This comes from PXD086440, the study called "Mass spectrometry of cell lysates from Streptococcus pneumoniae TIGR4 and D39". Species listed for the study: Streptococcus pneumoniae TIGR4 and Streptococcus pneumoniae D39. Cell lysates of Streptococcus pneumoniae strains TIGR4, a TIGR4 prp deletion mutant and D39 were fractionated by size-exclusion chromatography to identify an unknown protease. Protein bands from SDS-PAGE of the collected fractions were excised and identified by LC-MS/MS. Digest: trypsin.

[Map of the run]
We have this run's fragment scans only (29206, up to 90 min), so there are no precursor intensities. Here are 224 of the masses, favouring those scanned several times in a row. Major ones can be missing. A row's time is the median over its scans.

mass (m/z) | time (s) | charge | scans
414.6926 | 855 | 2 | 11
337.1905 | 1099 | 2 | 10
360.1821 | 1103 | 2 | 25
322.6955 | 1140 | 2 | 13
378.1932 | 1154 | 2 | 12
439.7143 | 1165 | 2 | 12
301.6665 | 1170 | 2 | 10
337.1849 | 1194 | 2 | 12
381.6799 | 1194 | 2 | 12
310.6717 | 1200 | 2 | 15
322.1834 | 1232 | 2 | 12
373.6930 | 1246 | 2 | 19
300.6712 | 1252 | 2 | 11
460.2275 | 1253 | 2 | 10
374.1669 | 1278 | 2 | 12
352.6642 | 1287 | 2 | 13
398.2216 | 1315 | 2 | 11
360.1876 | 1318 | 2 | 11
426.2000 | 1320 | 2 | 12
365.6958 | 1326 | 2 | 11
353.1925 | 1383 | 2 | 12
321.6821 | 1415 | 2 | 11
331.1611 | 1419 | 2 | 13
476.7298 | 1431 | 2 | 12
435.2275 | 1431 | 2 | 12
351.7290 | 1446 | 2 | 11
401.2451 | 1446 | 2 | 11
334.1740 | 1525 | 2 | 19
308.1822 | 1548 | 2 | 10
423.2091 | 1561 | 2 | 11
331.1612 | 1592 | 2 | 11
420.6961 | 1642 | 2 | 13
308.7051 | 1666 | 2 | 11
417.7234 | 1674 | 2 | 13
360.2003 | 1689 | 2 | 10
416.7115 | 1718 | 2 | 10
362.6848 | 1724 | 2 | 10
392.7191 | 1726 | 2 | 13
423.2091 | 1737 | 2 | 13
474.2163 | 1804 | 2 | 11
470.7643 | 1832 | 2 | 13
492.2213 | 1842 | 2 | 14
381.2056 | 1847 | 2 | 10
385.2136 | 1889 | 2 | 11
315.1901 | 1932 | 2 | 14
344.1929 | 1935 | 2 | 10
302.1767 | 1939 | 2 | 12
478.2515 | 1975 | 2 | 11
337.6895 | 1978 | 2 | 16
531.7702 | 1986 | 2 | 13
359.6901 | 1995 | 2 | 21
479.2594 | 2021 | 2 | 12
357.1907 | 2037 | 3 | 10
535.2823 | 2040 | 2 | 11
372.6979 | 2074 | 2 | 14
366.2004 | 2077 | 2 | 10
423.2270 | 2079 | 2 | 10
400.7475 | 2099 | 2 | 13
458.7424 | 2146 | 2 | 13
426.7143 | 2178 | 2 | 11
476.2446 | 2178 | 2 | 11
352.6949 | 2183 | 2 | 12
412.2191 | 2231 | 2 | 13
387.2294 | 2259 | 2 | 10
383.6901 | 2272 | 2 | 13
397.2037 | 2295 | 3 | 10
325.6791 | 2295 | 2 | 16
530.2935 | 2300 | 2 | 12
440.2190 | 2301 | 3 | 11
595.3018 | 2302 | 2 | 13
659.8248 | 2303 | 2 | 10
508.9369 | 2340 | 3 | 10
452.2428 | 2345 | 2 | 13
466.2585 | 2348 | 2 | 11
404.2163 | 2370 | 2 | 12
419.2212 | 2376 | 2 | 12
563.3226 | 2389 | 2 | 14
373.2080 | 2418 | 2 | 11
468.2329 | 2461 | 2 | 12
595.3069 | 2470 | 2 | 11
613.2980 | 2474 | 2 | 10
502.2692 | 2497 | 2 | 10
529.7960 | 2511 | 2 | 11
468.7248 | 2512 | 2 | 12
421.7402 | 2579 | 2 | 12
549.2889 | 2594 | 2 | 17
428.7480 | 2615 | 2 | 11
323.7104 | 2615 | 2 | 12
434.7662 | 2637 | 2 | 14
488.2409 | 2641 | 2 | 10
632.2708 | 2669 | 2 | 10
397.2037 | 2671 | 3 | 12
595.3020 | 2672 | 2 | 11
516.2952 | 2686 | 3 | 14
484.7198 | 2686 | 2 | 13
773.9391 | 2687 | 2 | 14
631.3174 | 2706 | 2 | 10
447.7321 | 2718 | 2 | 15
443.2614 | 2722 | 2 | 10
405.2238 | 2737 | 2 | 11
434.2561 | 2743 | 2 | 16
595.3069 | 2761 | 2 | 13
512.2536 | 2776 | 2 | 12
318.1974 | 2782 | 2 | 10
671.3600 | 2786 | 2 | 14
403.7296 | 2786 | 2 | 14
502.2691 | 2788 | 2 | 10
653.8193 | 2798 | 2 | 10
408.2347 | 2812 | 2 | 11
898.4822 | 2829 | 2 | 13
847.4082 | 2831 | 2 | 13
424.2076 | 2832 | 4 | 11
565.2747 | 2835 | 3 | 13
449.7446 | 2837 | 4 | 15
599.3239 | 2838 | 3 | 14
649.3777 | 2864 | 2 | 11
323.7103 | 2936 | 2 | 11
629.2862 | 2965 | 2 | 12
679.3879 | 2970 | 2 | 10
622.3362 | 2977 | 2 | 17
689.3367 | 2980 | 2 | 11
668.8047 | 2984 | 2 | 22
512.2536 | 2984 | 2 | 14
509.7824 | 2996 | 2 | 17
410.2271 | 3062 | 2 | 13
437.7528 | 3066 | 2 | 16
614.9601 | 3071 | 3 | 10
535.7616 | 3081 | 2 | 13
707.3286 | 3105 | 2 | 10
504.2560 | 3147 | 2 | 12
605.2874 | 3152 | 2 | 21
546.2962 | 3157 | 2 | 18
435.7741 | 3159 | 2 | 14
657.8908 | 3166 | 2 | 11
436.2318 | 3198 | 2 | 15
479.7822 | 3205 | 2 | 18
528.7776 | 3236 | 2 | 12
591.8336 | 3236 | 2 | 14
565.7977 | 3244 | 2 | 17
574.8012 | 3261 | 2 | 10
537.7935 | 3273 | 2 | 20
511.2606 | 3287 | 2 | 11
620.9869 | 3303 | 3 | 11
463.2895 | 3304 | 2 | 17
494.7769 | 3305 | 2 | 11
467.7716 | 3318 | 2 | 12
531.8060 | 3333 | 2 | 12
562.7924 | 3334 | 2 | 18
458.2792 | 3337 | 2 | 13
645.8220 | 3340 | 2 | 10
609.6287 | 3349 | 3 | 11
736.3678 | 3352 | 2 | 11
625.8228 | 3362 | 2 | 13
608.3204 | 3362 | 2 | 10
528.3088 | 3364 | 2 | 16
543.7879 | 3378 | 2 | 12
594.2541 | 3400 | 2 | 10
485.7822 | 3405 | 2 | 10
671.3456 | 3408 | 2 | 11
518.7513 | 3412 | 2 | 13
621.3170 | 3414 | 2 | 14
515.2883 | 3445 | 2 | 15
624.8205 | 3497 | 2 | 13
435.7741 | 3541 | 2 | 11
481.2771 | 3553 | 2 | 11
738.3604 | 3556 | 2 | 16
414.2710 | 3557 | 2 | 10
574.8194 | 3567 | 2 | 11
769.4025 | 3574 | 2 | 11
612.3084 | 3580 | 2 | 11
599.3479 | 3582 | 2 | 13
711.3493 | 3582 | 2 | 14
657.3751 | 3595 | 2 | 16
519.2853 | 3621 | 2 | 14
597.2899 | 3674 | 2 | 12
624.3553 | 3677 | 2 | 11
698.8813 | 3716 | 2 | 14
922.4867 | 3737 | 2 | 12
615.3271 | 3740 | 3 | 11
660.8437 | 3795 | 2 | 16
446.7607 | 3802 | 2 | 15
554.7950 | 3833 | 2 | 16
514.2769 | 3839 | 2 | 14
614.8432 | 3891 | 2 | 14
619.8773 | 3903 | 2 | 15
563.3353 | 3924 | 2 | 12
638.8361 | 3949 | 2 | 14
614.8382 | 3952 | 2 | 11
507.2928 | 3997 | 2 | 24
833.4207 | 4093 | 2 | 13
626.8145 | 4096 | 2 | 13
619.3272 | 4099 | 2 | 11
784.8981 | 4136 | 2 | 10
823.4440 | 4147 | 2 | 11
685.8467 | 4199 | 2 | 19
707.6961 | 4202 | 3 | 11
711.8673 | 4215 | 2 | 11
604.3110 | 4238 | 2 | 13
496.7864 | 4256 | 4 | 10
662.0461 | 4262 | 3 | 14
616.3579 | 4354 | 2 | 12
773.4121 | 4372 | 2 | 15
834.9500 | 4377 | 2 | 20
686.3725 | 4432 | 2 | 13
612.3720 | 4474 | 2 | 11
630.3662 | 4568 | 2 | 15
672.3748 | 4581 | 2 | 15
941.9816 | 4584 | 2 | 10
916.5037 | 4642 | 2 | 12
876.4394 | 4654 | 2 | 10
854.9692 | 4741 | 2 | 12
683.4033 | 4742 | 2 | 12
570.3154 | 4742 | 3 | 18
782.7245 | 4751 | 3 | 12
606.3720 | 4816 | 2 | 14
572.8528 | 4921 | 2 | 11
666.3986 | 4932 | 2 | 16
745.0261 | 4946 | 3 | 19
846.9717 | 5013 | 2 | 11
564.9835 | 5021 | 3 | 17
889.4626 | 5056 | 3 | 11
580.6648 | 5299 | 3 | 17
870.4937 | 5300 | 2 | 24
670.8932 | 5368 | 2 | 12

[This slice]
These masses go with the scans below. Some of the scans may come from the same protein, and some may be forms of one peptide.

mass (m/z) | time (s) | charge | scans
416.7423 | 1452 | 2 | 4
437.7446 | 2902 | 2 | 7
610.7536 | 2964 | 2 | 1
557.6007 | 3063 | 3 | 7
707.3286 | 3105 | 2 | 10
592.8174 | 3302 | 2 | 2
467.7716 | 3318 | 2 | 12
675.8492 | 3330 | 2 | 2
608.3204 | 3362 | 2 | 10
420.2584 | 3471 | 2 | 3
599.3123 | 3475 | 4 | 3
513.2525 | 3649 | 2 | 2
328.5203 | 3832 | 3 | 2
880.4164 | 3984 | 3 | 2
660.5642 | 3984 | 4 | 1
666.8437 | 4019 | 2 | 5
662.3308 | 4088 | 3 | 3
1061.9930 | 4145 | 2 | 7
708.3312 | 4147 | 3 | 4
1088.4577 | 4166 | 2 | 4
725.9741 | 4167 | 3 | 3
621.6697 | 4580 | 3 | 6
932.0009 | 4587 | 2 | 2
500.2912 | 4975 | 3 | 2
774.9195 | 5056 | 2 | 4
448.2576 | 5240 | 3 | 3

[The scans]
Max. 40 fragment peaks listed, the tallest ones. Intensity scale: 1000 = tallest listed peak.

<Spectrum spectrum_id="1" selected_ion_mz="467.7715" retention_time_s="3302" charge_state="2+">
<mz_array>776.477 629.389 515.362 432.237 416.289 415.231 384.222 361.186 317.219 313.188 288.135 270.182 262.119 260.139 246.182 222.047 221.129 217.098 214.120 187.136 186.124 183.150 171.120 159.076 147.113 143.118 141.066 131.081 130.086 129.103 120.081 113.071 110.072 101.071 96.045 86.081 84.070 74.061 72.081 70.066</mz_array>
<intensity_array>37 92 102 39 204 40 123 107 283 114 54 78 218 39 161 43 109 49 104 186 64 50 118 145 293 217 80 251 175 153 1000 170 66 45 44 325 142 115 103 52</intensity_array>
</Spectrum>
What each peak is:
Imm-V 72.081
Imm-T 74.061
Imm-F 120.081
y(1)-H2O 129.103
y(1)-NH3 130.086
a(2) 131.081
b(2)-H2O 141.066
y(1) 147.113
b(2) 159.076
internal-NV-CO 186.124
internal-NV 214.120
y(2) 246.182
internal-FN 262.119
internal-VVA 270.182
b(3)-H2O 288.135
internal-NVV 313.188
y(3) 317.219
internal-FNV 361.186
internal-NVVA 384.222
y(4) 416.289
y(5) 515.362
y(6) 629.389
y(7) 776.477
Peptide: GTFNVVAVK
Conf.: 99%
Also possible: none found

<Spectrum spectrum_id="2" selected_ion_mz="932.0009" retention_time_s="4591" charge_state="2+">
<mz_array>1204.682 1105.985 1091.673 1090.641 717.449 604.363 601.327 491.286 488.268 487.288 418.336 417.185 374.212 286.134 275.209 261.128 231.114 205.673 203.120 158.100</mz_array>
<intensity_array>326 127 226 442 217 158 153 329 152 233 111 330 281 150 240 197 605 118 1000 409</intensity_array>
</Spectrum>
What each peak is:
a(2) 203.120
b(2) 231.114
y(2) 275.209
b(4) 417.185
internal-PYIL 487.288
y(4) 491.286
y(5) 604.363
y(6) 717.449
y(9) 1090.641
y(10) 1204.682
Peptide: MVADLENPYILITDKK
Conf.: 99%
Also possible: none found

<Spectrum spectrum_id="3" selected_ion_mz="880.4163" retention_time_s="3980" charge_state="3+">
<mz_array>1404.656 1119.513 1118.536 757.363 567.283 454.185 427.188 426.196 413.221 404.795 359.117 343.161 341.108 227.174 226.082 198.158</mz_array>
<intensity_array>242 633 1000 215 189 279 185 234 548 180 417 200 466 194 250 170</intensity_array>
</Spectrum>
What each peak is:
b(2)-H2O 226.082
internal-LL 227.174
b(3)-H2O 341.108
internal-NDL 343.161
b(3) 359.117
y(3) 413.221
b(4)-H2O 454.185
b(5)-H2O 567.283
y(7) 757.363
y(10) 1118.536
Peptide: ENDLLLITADHGNDPTYAGTDHTR
Conf.: 60%
Also possible: none found

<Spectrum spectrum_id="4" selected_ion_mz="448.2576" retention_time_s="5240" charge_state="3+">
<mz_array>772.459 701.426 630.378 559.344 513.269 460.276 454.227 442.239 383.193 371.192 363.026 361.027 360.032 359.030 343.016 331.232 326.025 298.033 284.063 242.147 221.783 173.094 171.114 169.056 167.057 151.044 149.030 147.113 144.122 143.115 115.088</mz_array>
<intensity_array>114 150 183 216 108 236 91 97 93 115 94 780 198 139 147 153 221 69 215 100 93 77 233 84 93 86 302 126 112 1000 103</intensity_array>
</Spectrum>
What each peak is:
a(2) 143.115
y(1) 147.113
b(2) 171.114
internal-TA 173.094
y(3) 331.232
internal-AAVE 371.192
b(4)-H2O 383.193
b(5)-H2O 454.227
y(4) 460.276
y(5) 559.344
y(6) 630.378
y(7) 701.426
y(8) 772.459
Peptide: GIETAVAAAVEALK
Conf.: 99%
Also possible: none found

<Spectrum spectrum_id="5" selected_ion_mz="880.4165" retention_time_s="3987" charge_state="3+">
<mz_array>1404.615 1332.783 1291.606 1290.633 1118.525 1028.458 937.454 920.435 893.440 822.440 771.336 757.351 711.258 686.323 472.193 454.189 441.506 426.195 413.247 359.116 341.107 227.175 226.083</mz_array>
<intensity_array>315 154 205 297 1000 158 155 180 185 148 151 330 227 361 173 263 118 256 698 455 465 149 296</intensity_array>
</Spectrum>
What each peak is:
b(2)-H2O 226.083
internal-LL 227.175
b(3)-H2O 341.107
b(3) 359.116
b(4)-H2O 454.189
y(6) 686.323
y(7) 757.351
y(14)^2+ 771.336
y(8) 920.435
y(10) 1118.525
y(13) 1404.615
Peptide: ENDLLLITADHGNDPTYAGTDHTR
Conf.: 90%
Also possible: none found

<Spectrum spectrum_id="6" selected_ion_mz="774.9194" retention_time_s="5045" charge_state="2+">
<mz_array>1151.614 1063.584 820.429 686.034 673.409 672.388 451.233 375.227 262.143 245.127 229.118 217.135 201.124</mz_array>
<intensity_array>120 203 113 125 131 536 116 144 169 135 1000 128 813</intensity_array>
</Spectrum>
What each peak is:
a(2) 201.124
internal-PF-CO 217.135
b(2) 229.118
internal-PF 245.127
y(2) 262.143
y(3) 375.227
y(6) 672.388
y(9) 1063.584
Peptide: DLAVSPFFPTVLDK
Conf.: 90%
Also possible: none found

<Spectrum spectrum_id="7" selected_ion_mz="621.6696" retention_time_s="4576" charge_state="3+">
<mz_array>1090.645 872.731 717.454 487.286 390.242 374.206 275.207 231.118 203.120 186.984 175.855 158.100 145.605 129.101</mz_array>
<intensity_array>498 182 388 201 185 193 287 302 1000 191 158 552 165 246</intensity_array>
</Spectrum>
The same neutral mass as scan 2, in a different charge state and at about the same time. Recurring here: that scan's b(2), y(2), y(6) and y(9).
What each peak is:
y(1)-H2O 129.101
a(2) 203.120
b(2) 231.118
y(2) 275.207
internal-PYI 374.206
y(3) 390.242
y(6) 717.454
y(9) 1090.645
Peptide: MVADLENPYILITDKK
Conf.: 90%
Also possible: none found

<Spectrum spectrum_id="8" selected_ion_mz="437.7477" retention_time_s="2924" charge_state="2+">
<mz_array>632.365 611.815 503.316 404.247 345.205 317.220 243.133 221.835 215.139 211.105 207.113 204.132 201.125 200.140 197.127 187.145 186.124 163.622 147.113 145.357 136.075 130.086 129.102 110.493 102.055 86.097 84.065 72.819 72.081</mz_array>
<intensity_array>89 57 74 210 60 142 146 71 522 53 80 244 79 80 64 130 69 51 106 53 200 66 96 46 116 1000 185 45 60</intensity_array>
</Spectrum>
What each peak is:
Imm-V 72.081
Imm-L/I 86.097
Imm-E 102.055
y(1)-H2O 129.102
y(1)-NH3 130.086
y(1) 147.113
y(2)-H2O 186.124
y(2) 204.132
a(2) 215.139
b(2) 243.133
y(3) 317.220
y(4) 404.247
y(5) 503.316
y(6) 632.365
Peptide: LEEVSLGK
Conf.: 99%
Also possible: none found

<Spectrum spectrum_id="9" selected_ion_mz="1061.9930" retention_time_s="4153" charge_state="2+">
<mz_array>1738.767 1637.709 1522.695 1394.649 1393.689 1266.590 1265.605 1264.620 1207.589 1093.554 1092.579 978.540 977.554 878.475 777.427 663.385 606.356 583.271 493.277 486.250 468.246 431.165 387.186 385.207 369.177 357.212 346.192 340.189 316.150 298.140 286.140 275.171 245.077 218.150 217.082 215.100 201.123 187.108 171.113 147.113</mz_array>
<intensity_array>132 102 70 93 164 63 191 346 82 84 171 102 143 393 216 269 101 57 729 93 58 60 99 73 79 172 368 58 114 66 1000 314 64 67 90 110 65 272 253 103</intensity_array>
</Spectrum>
What each peak is:
y(1) 147.113
b(2) 171.113
internal-DV-CO 187.108
y(2)-NH3 201.123
internal-DV 215.100
internal-TD 217.082
y(2) 218.150
internal-DE 245.077
y(3) 275.171
b(3) 286.140
internal-DVT-H2O 298.140
internal-DVT 316.150
a(4) 357.212
b(4) 385.207
b(5)-H2O 468.246
b(5) 486.250
y(5) 493.277
b(6)-H2O 583.271
y(6) 606.356
y(7) 663.385
y(8) 777.427
y(9) 878.475
y(10) 977.554
y(11) 1092.579
y(12) 1207.589
y(13) 1264.620
y(15) 1522.695
y(16) 1637.709
y(17) 1738.767
Peptide: GLDVTDEEGDDVTNGIFAGAK
Conf.: 99%
Also possible: none found

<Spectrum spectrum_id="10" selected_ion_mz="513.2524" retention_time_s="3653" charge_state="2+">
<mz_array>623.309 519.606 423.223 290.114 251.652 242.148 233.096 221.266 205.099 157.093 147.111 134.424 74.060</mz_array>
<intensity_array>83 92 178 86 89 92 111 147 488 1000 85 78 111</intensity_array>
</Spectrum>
What each peak is:
a(1) 74.060
y(1) 147.111
a(2) 205.099
b(2) 233.096
internal-GLA 242.148
b(3) 290.114
y(3) 423.223
y(5) 623.309
Peptide: TMGLAEFEK
Conf.: 99%
Also possible: none found

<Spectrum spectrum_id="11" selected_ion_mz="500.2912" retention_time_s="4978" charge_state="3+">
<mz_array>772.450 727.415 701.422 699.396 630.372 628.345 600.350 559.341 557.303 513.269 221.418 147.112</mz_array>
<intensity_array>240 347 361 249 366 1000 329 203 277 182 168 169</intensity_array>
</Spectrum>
Compared with scan 4, this peptide measures about 156.10 Da heavier. Shared peaks include that scan's y(1), y(5), y(6), y(7) and y(8).
What each peak is:
y(1) 147.112
b(5) 557.303
y(5) 559.341
b(6) 628.345
y(6) 630.372
y(7) 701.422
b(7) 727.415
y(8) 772.450
Peptide: RGIETAVAAAVEALK
Conf.: 99%
Also possible: none found

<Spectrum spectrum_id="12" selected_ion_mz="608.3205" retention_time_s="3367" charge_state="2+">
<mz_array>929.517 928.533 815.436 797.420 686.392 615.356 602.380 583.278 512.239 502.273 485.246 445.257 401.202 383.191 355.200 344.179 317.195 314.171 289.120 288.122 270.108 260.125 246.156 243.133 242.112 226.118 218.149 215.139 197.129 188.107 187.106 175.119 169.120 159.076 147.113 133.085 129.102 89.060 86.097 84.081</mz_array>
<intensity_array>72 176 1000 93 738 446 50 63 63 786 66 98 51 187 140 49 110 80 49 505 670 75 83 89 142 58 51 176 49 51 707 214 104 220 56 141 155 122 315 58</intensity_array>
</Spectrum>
What each peak is:
Imm-L/I 86.097
a(2) 159.076
y(1) 175.119
internal-TI-H2O 197.129
internal-TI 215.139
internal-IE 243.133
y(2) 246.156
a(3) 260.125
b(3)-H2O 270.108
b(3) 288.122
internal-IEA 314.171
y(3) 317.195
internal-TIE 344.179
b(4)-H2O 383.191
b(4) 401.202
y(4) 445.257
y(5)-NH3 485.246
y(5) 502.273
b(5)-H2O 512.239
b(6)-H2O 583.278
y(6) 615.356
y(7) 686.392
y(8)-H2O 797.420
y(8) 815.436
y(9) 928.533
Peptide: DATIEALGQAAR
Conf.: 99%
Also possible: none found

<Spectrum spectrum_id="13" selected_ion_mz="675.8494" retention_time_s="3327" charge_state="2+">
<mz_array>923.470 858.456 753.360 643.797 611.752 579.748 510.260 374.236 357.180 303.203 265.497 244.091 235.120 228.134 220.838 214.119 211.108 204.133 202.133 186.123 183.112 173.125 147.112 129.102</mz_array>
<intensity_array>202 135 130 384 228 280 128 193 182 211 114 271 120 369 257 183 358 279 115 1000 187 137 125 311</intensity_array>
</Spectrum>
What each peak is:
y(1)-H2O 129.102
y(1) 147.112
y(2)-H2O 186.123
y(2) 204.133
b(2)-NH3 211.108
b(2) 228.134
y(3) 303.203
b(3) 357.180
y(4) 374.236
y(9) 923.470
Peptide: LNEAGIDTYAVGK
Conf.: 99%
Also possible: none found

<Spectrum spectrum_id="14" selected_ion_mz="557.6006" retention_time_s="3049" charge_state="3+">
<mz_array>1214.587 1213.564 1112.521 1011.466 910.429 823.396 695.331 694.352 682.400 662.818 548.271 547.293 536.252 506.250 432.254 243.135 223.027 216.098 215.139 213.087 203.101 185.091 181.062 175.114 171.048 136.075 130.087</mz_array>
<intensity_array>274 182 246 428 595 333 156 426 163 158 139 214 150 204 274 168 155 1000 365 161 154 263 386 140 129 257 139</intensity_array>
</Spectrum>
What each peak is:
y(1)-NH3 130.087
internal-TT-H2O 185.091
internal-TT 203.101
internal-IE-CO 215.139
b(2) 216.098
internal-IE 243.135
y(3) 432.254
y(8)^2+ 506.250
y(4) 547.293
y(5) 694.352
y(6) 823.396
y(7) 910.429
y(8) 1011.466
y(9) 1112.521
y(10) 1213.564
Peptide: SQIETTTSEFDREK
Conf.: 99%
Also possible: none found

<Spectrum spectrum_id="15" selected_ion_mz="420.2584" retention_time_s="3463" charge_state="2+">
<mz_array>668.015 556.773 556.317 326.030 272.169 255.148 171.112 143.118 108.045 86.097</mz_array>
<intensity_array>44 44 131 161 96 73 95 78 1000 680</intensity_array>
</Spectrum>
What each peak is:
Imm-L/I 86.097
a(2) 143.118
b(2) 171.112
y(2)-NH3 255.148
y(2) 272.169
y(5) 556.317
Peptide: IGLGNIPR
Conf.: 90%
Also possible: none found

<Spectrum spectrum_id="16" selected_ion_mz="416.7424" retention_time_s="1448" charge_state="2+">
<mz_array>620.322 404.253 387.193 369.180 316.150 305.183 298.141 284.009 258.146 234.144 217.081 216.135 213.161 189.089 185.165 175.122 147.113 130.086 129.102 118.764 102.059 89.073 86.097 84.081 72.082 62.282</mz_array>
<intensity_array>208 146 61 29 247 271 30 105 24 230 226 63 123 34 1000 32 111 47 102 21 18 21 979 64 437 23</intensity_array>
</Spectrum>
What each peak is:
Imm-V 72.082
Imm-K-NH3 84.081
Imm-L/I 86.097
y(1)-H2O 129.102
y(1)-NH3 130.086
y(1) 147.113
a(2) 185.165
internal-SE-CO 189.089
b(2) 213.161
y(2)-H2O 216.135
internal-SE 217.081
y(2) 234.144
y(5)-H2O^2+ 258.146
internal-VSE-H2O 298.141
y(3) 305.183
internal-VSE 316.150
y(4) 404.253
y(6) 620.322
Peptide: LVSEVASK
Conf.: 99%
Also possible: none found

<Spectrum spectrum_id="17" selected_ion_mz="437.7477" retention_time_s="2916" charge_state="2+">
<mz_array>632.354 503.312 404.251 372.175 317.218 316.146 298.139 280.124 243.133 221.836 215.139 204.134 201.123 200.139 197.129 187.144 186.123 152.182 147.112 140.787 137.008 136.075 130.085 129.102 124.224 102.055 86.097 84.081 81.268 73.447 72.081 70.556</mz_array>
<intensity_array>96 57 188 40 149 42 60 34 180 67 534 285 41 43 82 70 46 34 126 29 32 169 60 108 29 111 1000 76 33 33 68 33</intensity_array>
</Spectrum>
Same precursor as scan 8 and at about the same time. Recurring here: scan 8's b(2), y(1), y(2), y(3), y(4), y(5) and y(6).
What each peak is:
Imm-V 72.081
Imm-K-NH3 84.081
Imm-L/I 86.097
Imm-E 102.055
y(1)-H2O 129.102
y(1)-NH3 130.085
y(1) 147.112
y(2)-H2O 186.123
internal-SL 201.123
y(2) 204.134
a(2) 215.139
b(2) 243.133
y(3) 317.218
b(3) 372.175
y(4) 404.251
y(5) 503.312
y(6) 632.354
Peptide: LEEVSLGK
Conf.: 99%
Also possible: none found

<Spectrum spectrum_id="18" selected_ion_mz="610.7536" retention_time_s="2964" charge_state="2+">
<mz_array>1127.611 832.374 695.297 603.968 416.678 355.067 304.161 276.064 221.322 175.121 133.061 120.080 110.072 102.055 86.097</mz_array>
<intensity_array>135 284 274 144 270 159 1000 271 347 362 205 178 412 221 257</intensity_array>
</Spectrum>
What each peak is:
Imm-L/I 86.097
Imm-E 102.055
Imm-H 110.072
Imm-F 120.080
y(1) 175.121
b(2) 276.064
y(2) 304.161
y(6)^2+ 416.678
y(5) 695.297
y(6) 832.374
Peptide: DC(+57.02)LHEFDER
Conf.: 99%
Also possible: none found

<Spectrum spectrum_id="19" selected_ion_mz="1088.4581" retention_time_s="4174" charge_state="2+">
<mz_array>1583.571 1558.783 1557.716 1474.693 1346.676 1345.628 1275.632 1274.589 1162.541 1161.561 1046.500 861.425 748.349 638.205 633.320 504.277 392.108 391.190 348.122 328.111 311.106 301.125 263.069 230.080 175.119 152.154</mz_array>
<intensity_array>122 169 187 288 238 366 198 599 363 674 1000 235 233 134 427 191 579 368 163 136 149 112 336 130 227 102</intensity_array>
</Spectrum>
What each peak is:
y(1) 175.119
b(2) 263.069
internal-YM(+15.99) 311.106
b(3)-CH4SO 328.111
internal-M(+15.99)EA 348.122
y(3) 391.190
b(3) 392.108
y(4) 504.277
y(5) 633.320
y(6) 748.349
y(7) 861.425
y(9) 1046.500
y(10) 1161.561
y(13) 1474.693
Peptide: M(+15.99)DEYM(+15.99)EALDGQLDEISER
Conf.: 99%
Also possible: none found

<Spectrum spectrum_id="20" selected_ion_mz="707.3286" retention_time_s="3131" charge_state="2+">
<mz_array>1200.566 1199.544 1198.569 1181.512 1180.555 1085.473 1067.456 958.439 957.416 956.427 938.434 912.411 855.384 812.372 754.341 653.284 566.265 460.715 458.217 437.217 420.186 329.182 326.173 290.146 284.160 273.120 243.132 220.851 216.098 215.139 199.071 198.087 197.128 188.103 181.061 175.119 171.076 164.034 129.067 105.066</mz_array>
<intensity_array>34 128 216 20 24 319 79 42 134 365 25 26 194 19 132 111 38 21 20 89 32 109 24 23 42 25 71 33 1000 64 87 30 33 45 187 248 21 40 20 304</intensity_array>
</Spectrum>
Relative to scan 14, the neutral mass is about 257.14 Da lighter. The peaks in common include scan 14's b(2). Shifted by that mass: scan 14's y(3) to 175.119 (y(1) here), y(5) to 437.217 (y(3) here), y(6) to 566.265 (y(4) here), y(7) to 653.284 (y(5) here), y(8) to 754.341 (y(6) here).
What each peak is:
y(1) 175.119
a(2) 188.103
b(2)-H2O 198.087
b(2)-NH3 199.071
internal-IE-CO 215.139
b(2) 216.098
internal-IE 243.132
y(2)-NH3 273.120
y(2) 290.146
b(3) 329.182
y(3)-NH3 420.186
y(3) 437.217
b(4) 458.217
y(4) 566.265
y(5) 653.284
y(6) 754.341
y(7) 855.384
y(8)-H2O 938.434
y(8) 956.427
y(9)-H2O 1067.456
y(9) 1085.473
y(10)-H2O 1180.555
y(10)-NH3 1181.512
y(10) 1198.569
Peptide: SQIETTTSEFDR
Conf.: 99%
Also possible: none found

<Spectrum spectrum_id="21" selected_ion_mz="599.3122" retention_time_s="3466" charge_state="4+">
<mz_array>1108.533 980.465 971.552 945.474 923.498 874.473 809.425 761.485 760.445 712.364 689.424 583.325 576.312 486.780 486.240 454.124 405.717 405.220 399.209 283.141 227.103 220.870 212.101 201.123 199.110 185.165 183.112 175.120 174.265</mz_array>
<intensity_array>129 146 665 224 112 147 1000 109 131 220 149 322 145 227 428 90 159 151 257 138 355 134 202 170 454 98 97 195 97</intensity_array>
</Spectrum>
What each peak is:
y(1) 175.120
b(2)-H2O 183.112
b(2) 201.123
internal-NP 212.101
internal-PE 227.103
y(3) 399.209
y(7)^2+ 405.220
y(5) 583.325
y(6) 712.364
y(7) 809.425
b(9) 945.474
y(11) 1108.533
Peptide: VTVDKDSTVIVEGAGNPEAISHR
Conf.: 90%
Also possible: none found

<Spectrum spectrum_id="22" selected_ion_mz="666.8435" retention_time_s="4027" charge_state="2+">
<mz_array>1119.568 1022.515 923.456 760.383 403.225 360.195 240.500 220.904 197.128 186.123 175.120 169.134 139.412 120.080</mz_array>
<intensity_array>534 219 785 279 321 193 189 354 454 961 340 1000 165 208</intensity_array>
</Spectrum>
What each peak is:
internal-VP-CO 169.134
y(1) 175.120
a(2) 186.123
internal-VP 197.128
y(3) 403.225
y(6) 760.383
y(7) 923.456
y(8) 1022.515
y(9) 1119.568
Peptide: NVPVYLEDIDR
Conf.: 99%
Also possible: none found

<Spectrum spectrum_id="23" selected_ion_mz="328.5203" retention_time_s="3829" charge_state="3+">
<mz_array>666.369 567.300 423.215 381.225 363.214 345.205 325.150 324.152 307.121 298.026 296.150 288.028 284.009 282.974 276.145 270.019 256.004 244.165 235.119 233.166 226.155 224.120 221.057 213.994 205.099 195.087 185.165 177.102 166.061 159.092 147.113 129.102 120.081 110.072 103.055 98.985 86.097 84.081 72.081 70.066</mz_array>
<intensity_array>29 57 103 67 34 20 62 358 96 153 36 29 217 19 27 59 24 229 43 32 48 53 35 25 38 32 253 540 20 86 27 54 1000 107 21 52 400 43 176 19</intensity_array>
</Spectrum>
What each peak is:
Imm-P 70.066
Imm-V 72.081
Imm-K-NH3 84.081
Imm-L/I 86.097
Imm-H 110.072
Imm-F 120.081
y(1)-H2O 129.102
y(1) 147.113
Imm-W 159.092
a(2) 177.102
b(2) 205.099
y(2)-H2O 226.155
internal-HP 235.119
y(2) 244.165
y(3)-H2O 363.214
y(3) 381.225
internal-VWH 423.215
y(4) 567.300
y(5) 666.369
Peptide: GFLVWHPK
Conf.: 99%
Also possible: none found

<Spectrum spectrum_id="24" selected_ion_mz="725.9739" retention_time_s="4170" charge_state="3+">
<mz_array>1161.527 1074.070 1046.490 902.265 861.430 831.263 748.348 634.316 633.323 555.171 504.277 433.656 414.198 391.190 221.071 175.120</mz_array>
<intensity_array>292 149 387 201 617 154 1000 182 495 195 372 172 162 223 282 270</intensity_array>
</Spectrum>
The same neutral mass as scan 19, in a different charge state and at about the same time. The peaks in common include scan 19's y(1), y(3), y(4), y(5), y(6) and y(7).
What each peak is:
y(1) 175.120
y(3) 391.190
internal-LDGQ 414.198
y(4) 504.277
b(4) 555.171
y(5) 633.323
y(6) 748.348
b(6) 831.263
y(7) 861.430
y(10) 1161.527
Peptide: M(+15.99)DEYM(+15.99)EALDGQLDEISER
Conf.: 99%
Also possible: none found

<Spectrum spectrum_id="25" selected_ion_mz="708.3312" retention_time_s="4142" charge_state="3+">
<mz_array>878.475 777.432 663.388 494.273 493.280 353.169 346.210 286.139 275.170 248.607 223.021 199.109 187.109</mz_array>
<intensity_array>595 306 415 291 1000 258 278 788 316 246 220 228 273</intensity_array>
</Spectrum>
Same neutral mass as scan 9, in a different charge state and at about the same time. Recurring here: scan 9's b(3), y(3), y(5), y(7), y(8) and y(9).
What each peak is:
y(3) 275.170
b(3) 286.139
y(4) 346.210
y(5) 493.280
y(7) 663.388
y(8) 777.432
y(9) 878.475
Peptide: GLDVTDEEGDDVTNGIFAGAK
Conf.: 90%
Also possible: none found

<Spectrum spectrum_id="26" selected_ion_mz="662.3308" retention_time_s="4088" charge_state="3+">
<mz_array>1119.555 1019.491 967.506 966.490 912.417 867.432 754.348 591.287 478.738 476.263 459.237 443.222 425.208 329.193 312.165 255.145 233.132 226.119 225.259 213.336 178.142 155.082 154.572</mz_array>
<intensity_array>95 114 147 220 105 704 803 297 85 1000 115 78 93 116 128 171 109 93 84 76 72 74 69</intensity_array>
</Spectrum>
What each peak is:
internal-GP 155.082
y(2)-NH3 255.145
y(3)-NH3 312.165
y(3) 329.193
b(4)-H2O 425.208
b(4) 443.222
y(4)-NH3 459.237
y(4) 476.263
y(5) 591.287
y(6) 754.348
y(7) 867.432
y(8) 966.490
b(10) 1019.491
Peptide: EANKPYSGTAVIYDFGPR
Conf.: 90%
Also possible: none found

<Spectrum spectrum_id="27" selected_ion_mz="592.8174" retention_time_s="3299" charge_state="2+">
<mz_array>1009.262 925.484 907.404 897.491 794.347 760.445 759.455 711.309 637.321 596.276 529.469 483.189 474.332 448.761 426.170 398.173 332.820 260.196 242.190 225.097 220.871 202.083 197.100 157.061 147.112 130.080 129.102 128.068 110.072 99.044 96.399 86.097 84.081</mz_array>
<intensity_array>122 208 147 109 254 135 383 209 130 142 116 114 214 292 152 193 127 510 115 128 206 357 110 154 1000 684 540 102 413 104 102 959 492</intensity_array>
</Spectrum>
What each peak is:
Imm-K-NH3 84.081
Imm-L/I 86.097
Imm-H 110.072
y(1)-H2O 129.102
y(1) 147.112
b(2) 202.083
internal-SH 225.097
y(2) 260.196
b(8)-NH3^2+ 398.173
b(4) 426.170
y(8)^2+ 448.761
y(4) 474.332
b(5) 483.189
b(6) 596.276
b(7) 711.309
y(7) 759.455
b(8)-H2O 794.347
Peptide: SNSHGIDTLLK
Conf.: 99%
Also possible: none found

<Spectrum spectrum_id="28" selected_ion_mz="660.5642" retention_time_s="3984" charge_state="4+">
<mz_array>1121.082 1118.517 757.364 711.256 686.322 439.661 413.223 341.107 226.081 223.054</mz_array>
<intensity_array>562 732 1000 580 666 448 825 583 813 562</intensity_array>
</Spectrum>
Same neutral mass as scan 5, at another charge and at about the same time. Shared peaks include scan 5's y(6), y(7) and y(10).
What each peak is:
b(2)-H2O 226.081
b(3)-H2O 341.107
y(3) 413.223
y(6) 686.322
y(7) 757.364
y(10) 1118.517
Peptide: ENDLLLITADHGNDPTYAGTDHTR
Conf.: 60%
Also possible: none found

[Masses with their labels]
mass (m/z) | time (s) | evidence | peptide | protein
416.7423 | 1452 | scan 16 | LVSEVASK | groEL
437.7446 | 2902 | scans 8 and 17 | LEEVSLGK | deoB
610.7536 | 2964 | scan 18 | DC(+57.02)LHEFDER | deoB
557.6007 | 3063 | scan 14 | SQIETTTSEFDREK | groEL
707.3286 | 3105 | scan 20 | SQIETTTSEFDR | groEL
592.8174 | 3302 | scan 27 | SNSHGIDTLLK | deoB
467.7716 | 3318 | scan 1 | GTFNVVAVK | groEL
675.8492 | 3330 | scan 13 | LNEAGIDTYAVGK | deoB
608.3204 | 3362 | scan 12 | DATIEALGQAAR | groEL
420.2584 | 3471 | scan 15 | IGLGNIPR | deoB
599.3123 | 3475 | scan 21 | VTVDKDSTVIVEGAGNPEAISHR | groEL
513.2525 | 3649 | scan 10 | TMGLAEFEK | deoB
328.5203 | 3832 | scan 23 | GFLVWHPK | Non-heme iron-containing ferritin (A0A0H2ZMB7)
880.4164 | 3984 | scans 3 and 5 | ENDLLLITADHGNDPTYAGTDHTR | deoB
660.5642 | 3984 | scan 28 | ENDLLLITADHGNDPTYAGTDHTR (uncertain) | deoB, if the peptide is right
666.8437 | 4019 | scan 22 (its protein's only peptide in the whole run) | NVPVYLEDIDR | Membrane protein, putative (A0A0H2ZQV2) (rests on one peptide)
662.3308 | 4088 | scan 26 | EANKPYSGTAVIYDFGPR | a variant or close relative of deoB
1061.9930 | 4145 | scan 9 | GLDVTDEEGDDVTNGIFAGAK | a variant or close relative of Non-heme iron-containing ferritin (A0A0H2ZMB7)
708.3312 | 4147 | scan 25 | GLDVTDEEGDDVTNGIFAGAK | a variant or close relative of Non-heme iron-containing ferritin (A0A0H2ZMB7)
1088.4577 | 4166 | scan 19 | M(+15.99)DEYM(+15.99)EALDGQLDEISER | Non-heme iron-containing ferritin (A0A0H2ZMB7)
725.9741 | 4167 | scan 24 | M(+15.99)DEYM(+15.99)EALDGQLDEISER | Non-heme iron-containing ferritin (A0A0H2ZMB7)
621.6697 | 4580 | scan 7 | MVADLENPYILITDKK | groEL
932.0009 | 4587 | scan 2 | MVADLENPYILITDKK | groEL
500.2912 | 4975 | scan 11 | RGIETAVAAAVEALK | groEL
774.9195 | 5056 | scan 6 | DLAVSPFFPTVLDK | a variant or close relative of deoB
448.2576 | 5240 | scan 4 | GIETAVAAAVEALK | groEL

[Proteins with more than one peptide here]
- Scans 1, 2, 4, 7, 11, 12, 14, 16, 20 and 21: 9 peptides of Chaperonin GroEL (groEL, Q04IQ3). These scans cover residues 72-79, 117-131, 209-224, 267-275, 309-343 and 349-362 of its 540 residues.
- Scans 5, 6, 8, 10, 13, 15, 17, 18, 26 and 27: 9 peptides of Phosphopentomutase (deoB, Q04L81) or of its close relatives. Scans 3 and 28 may belong here too.
- Scans 9, 19, 23, 24 and 25: 3 peptides of Non-heme iron-containing ferritin (SPD_1402, A0A0H2ZMB7) or of its close relatives.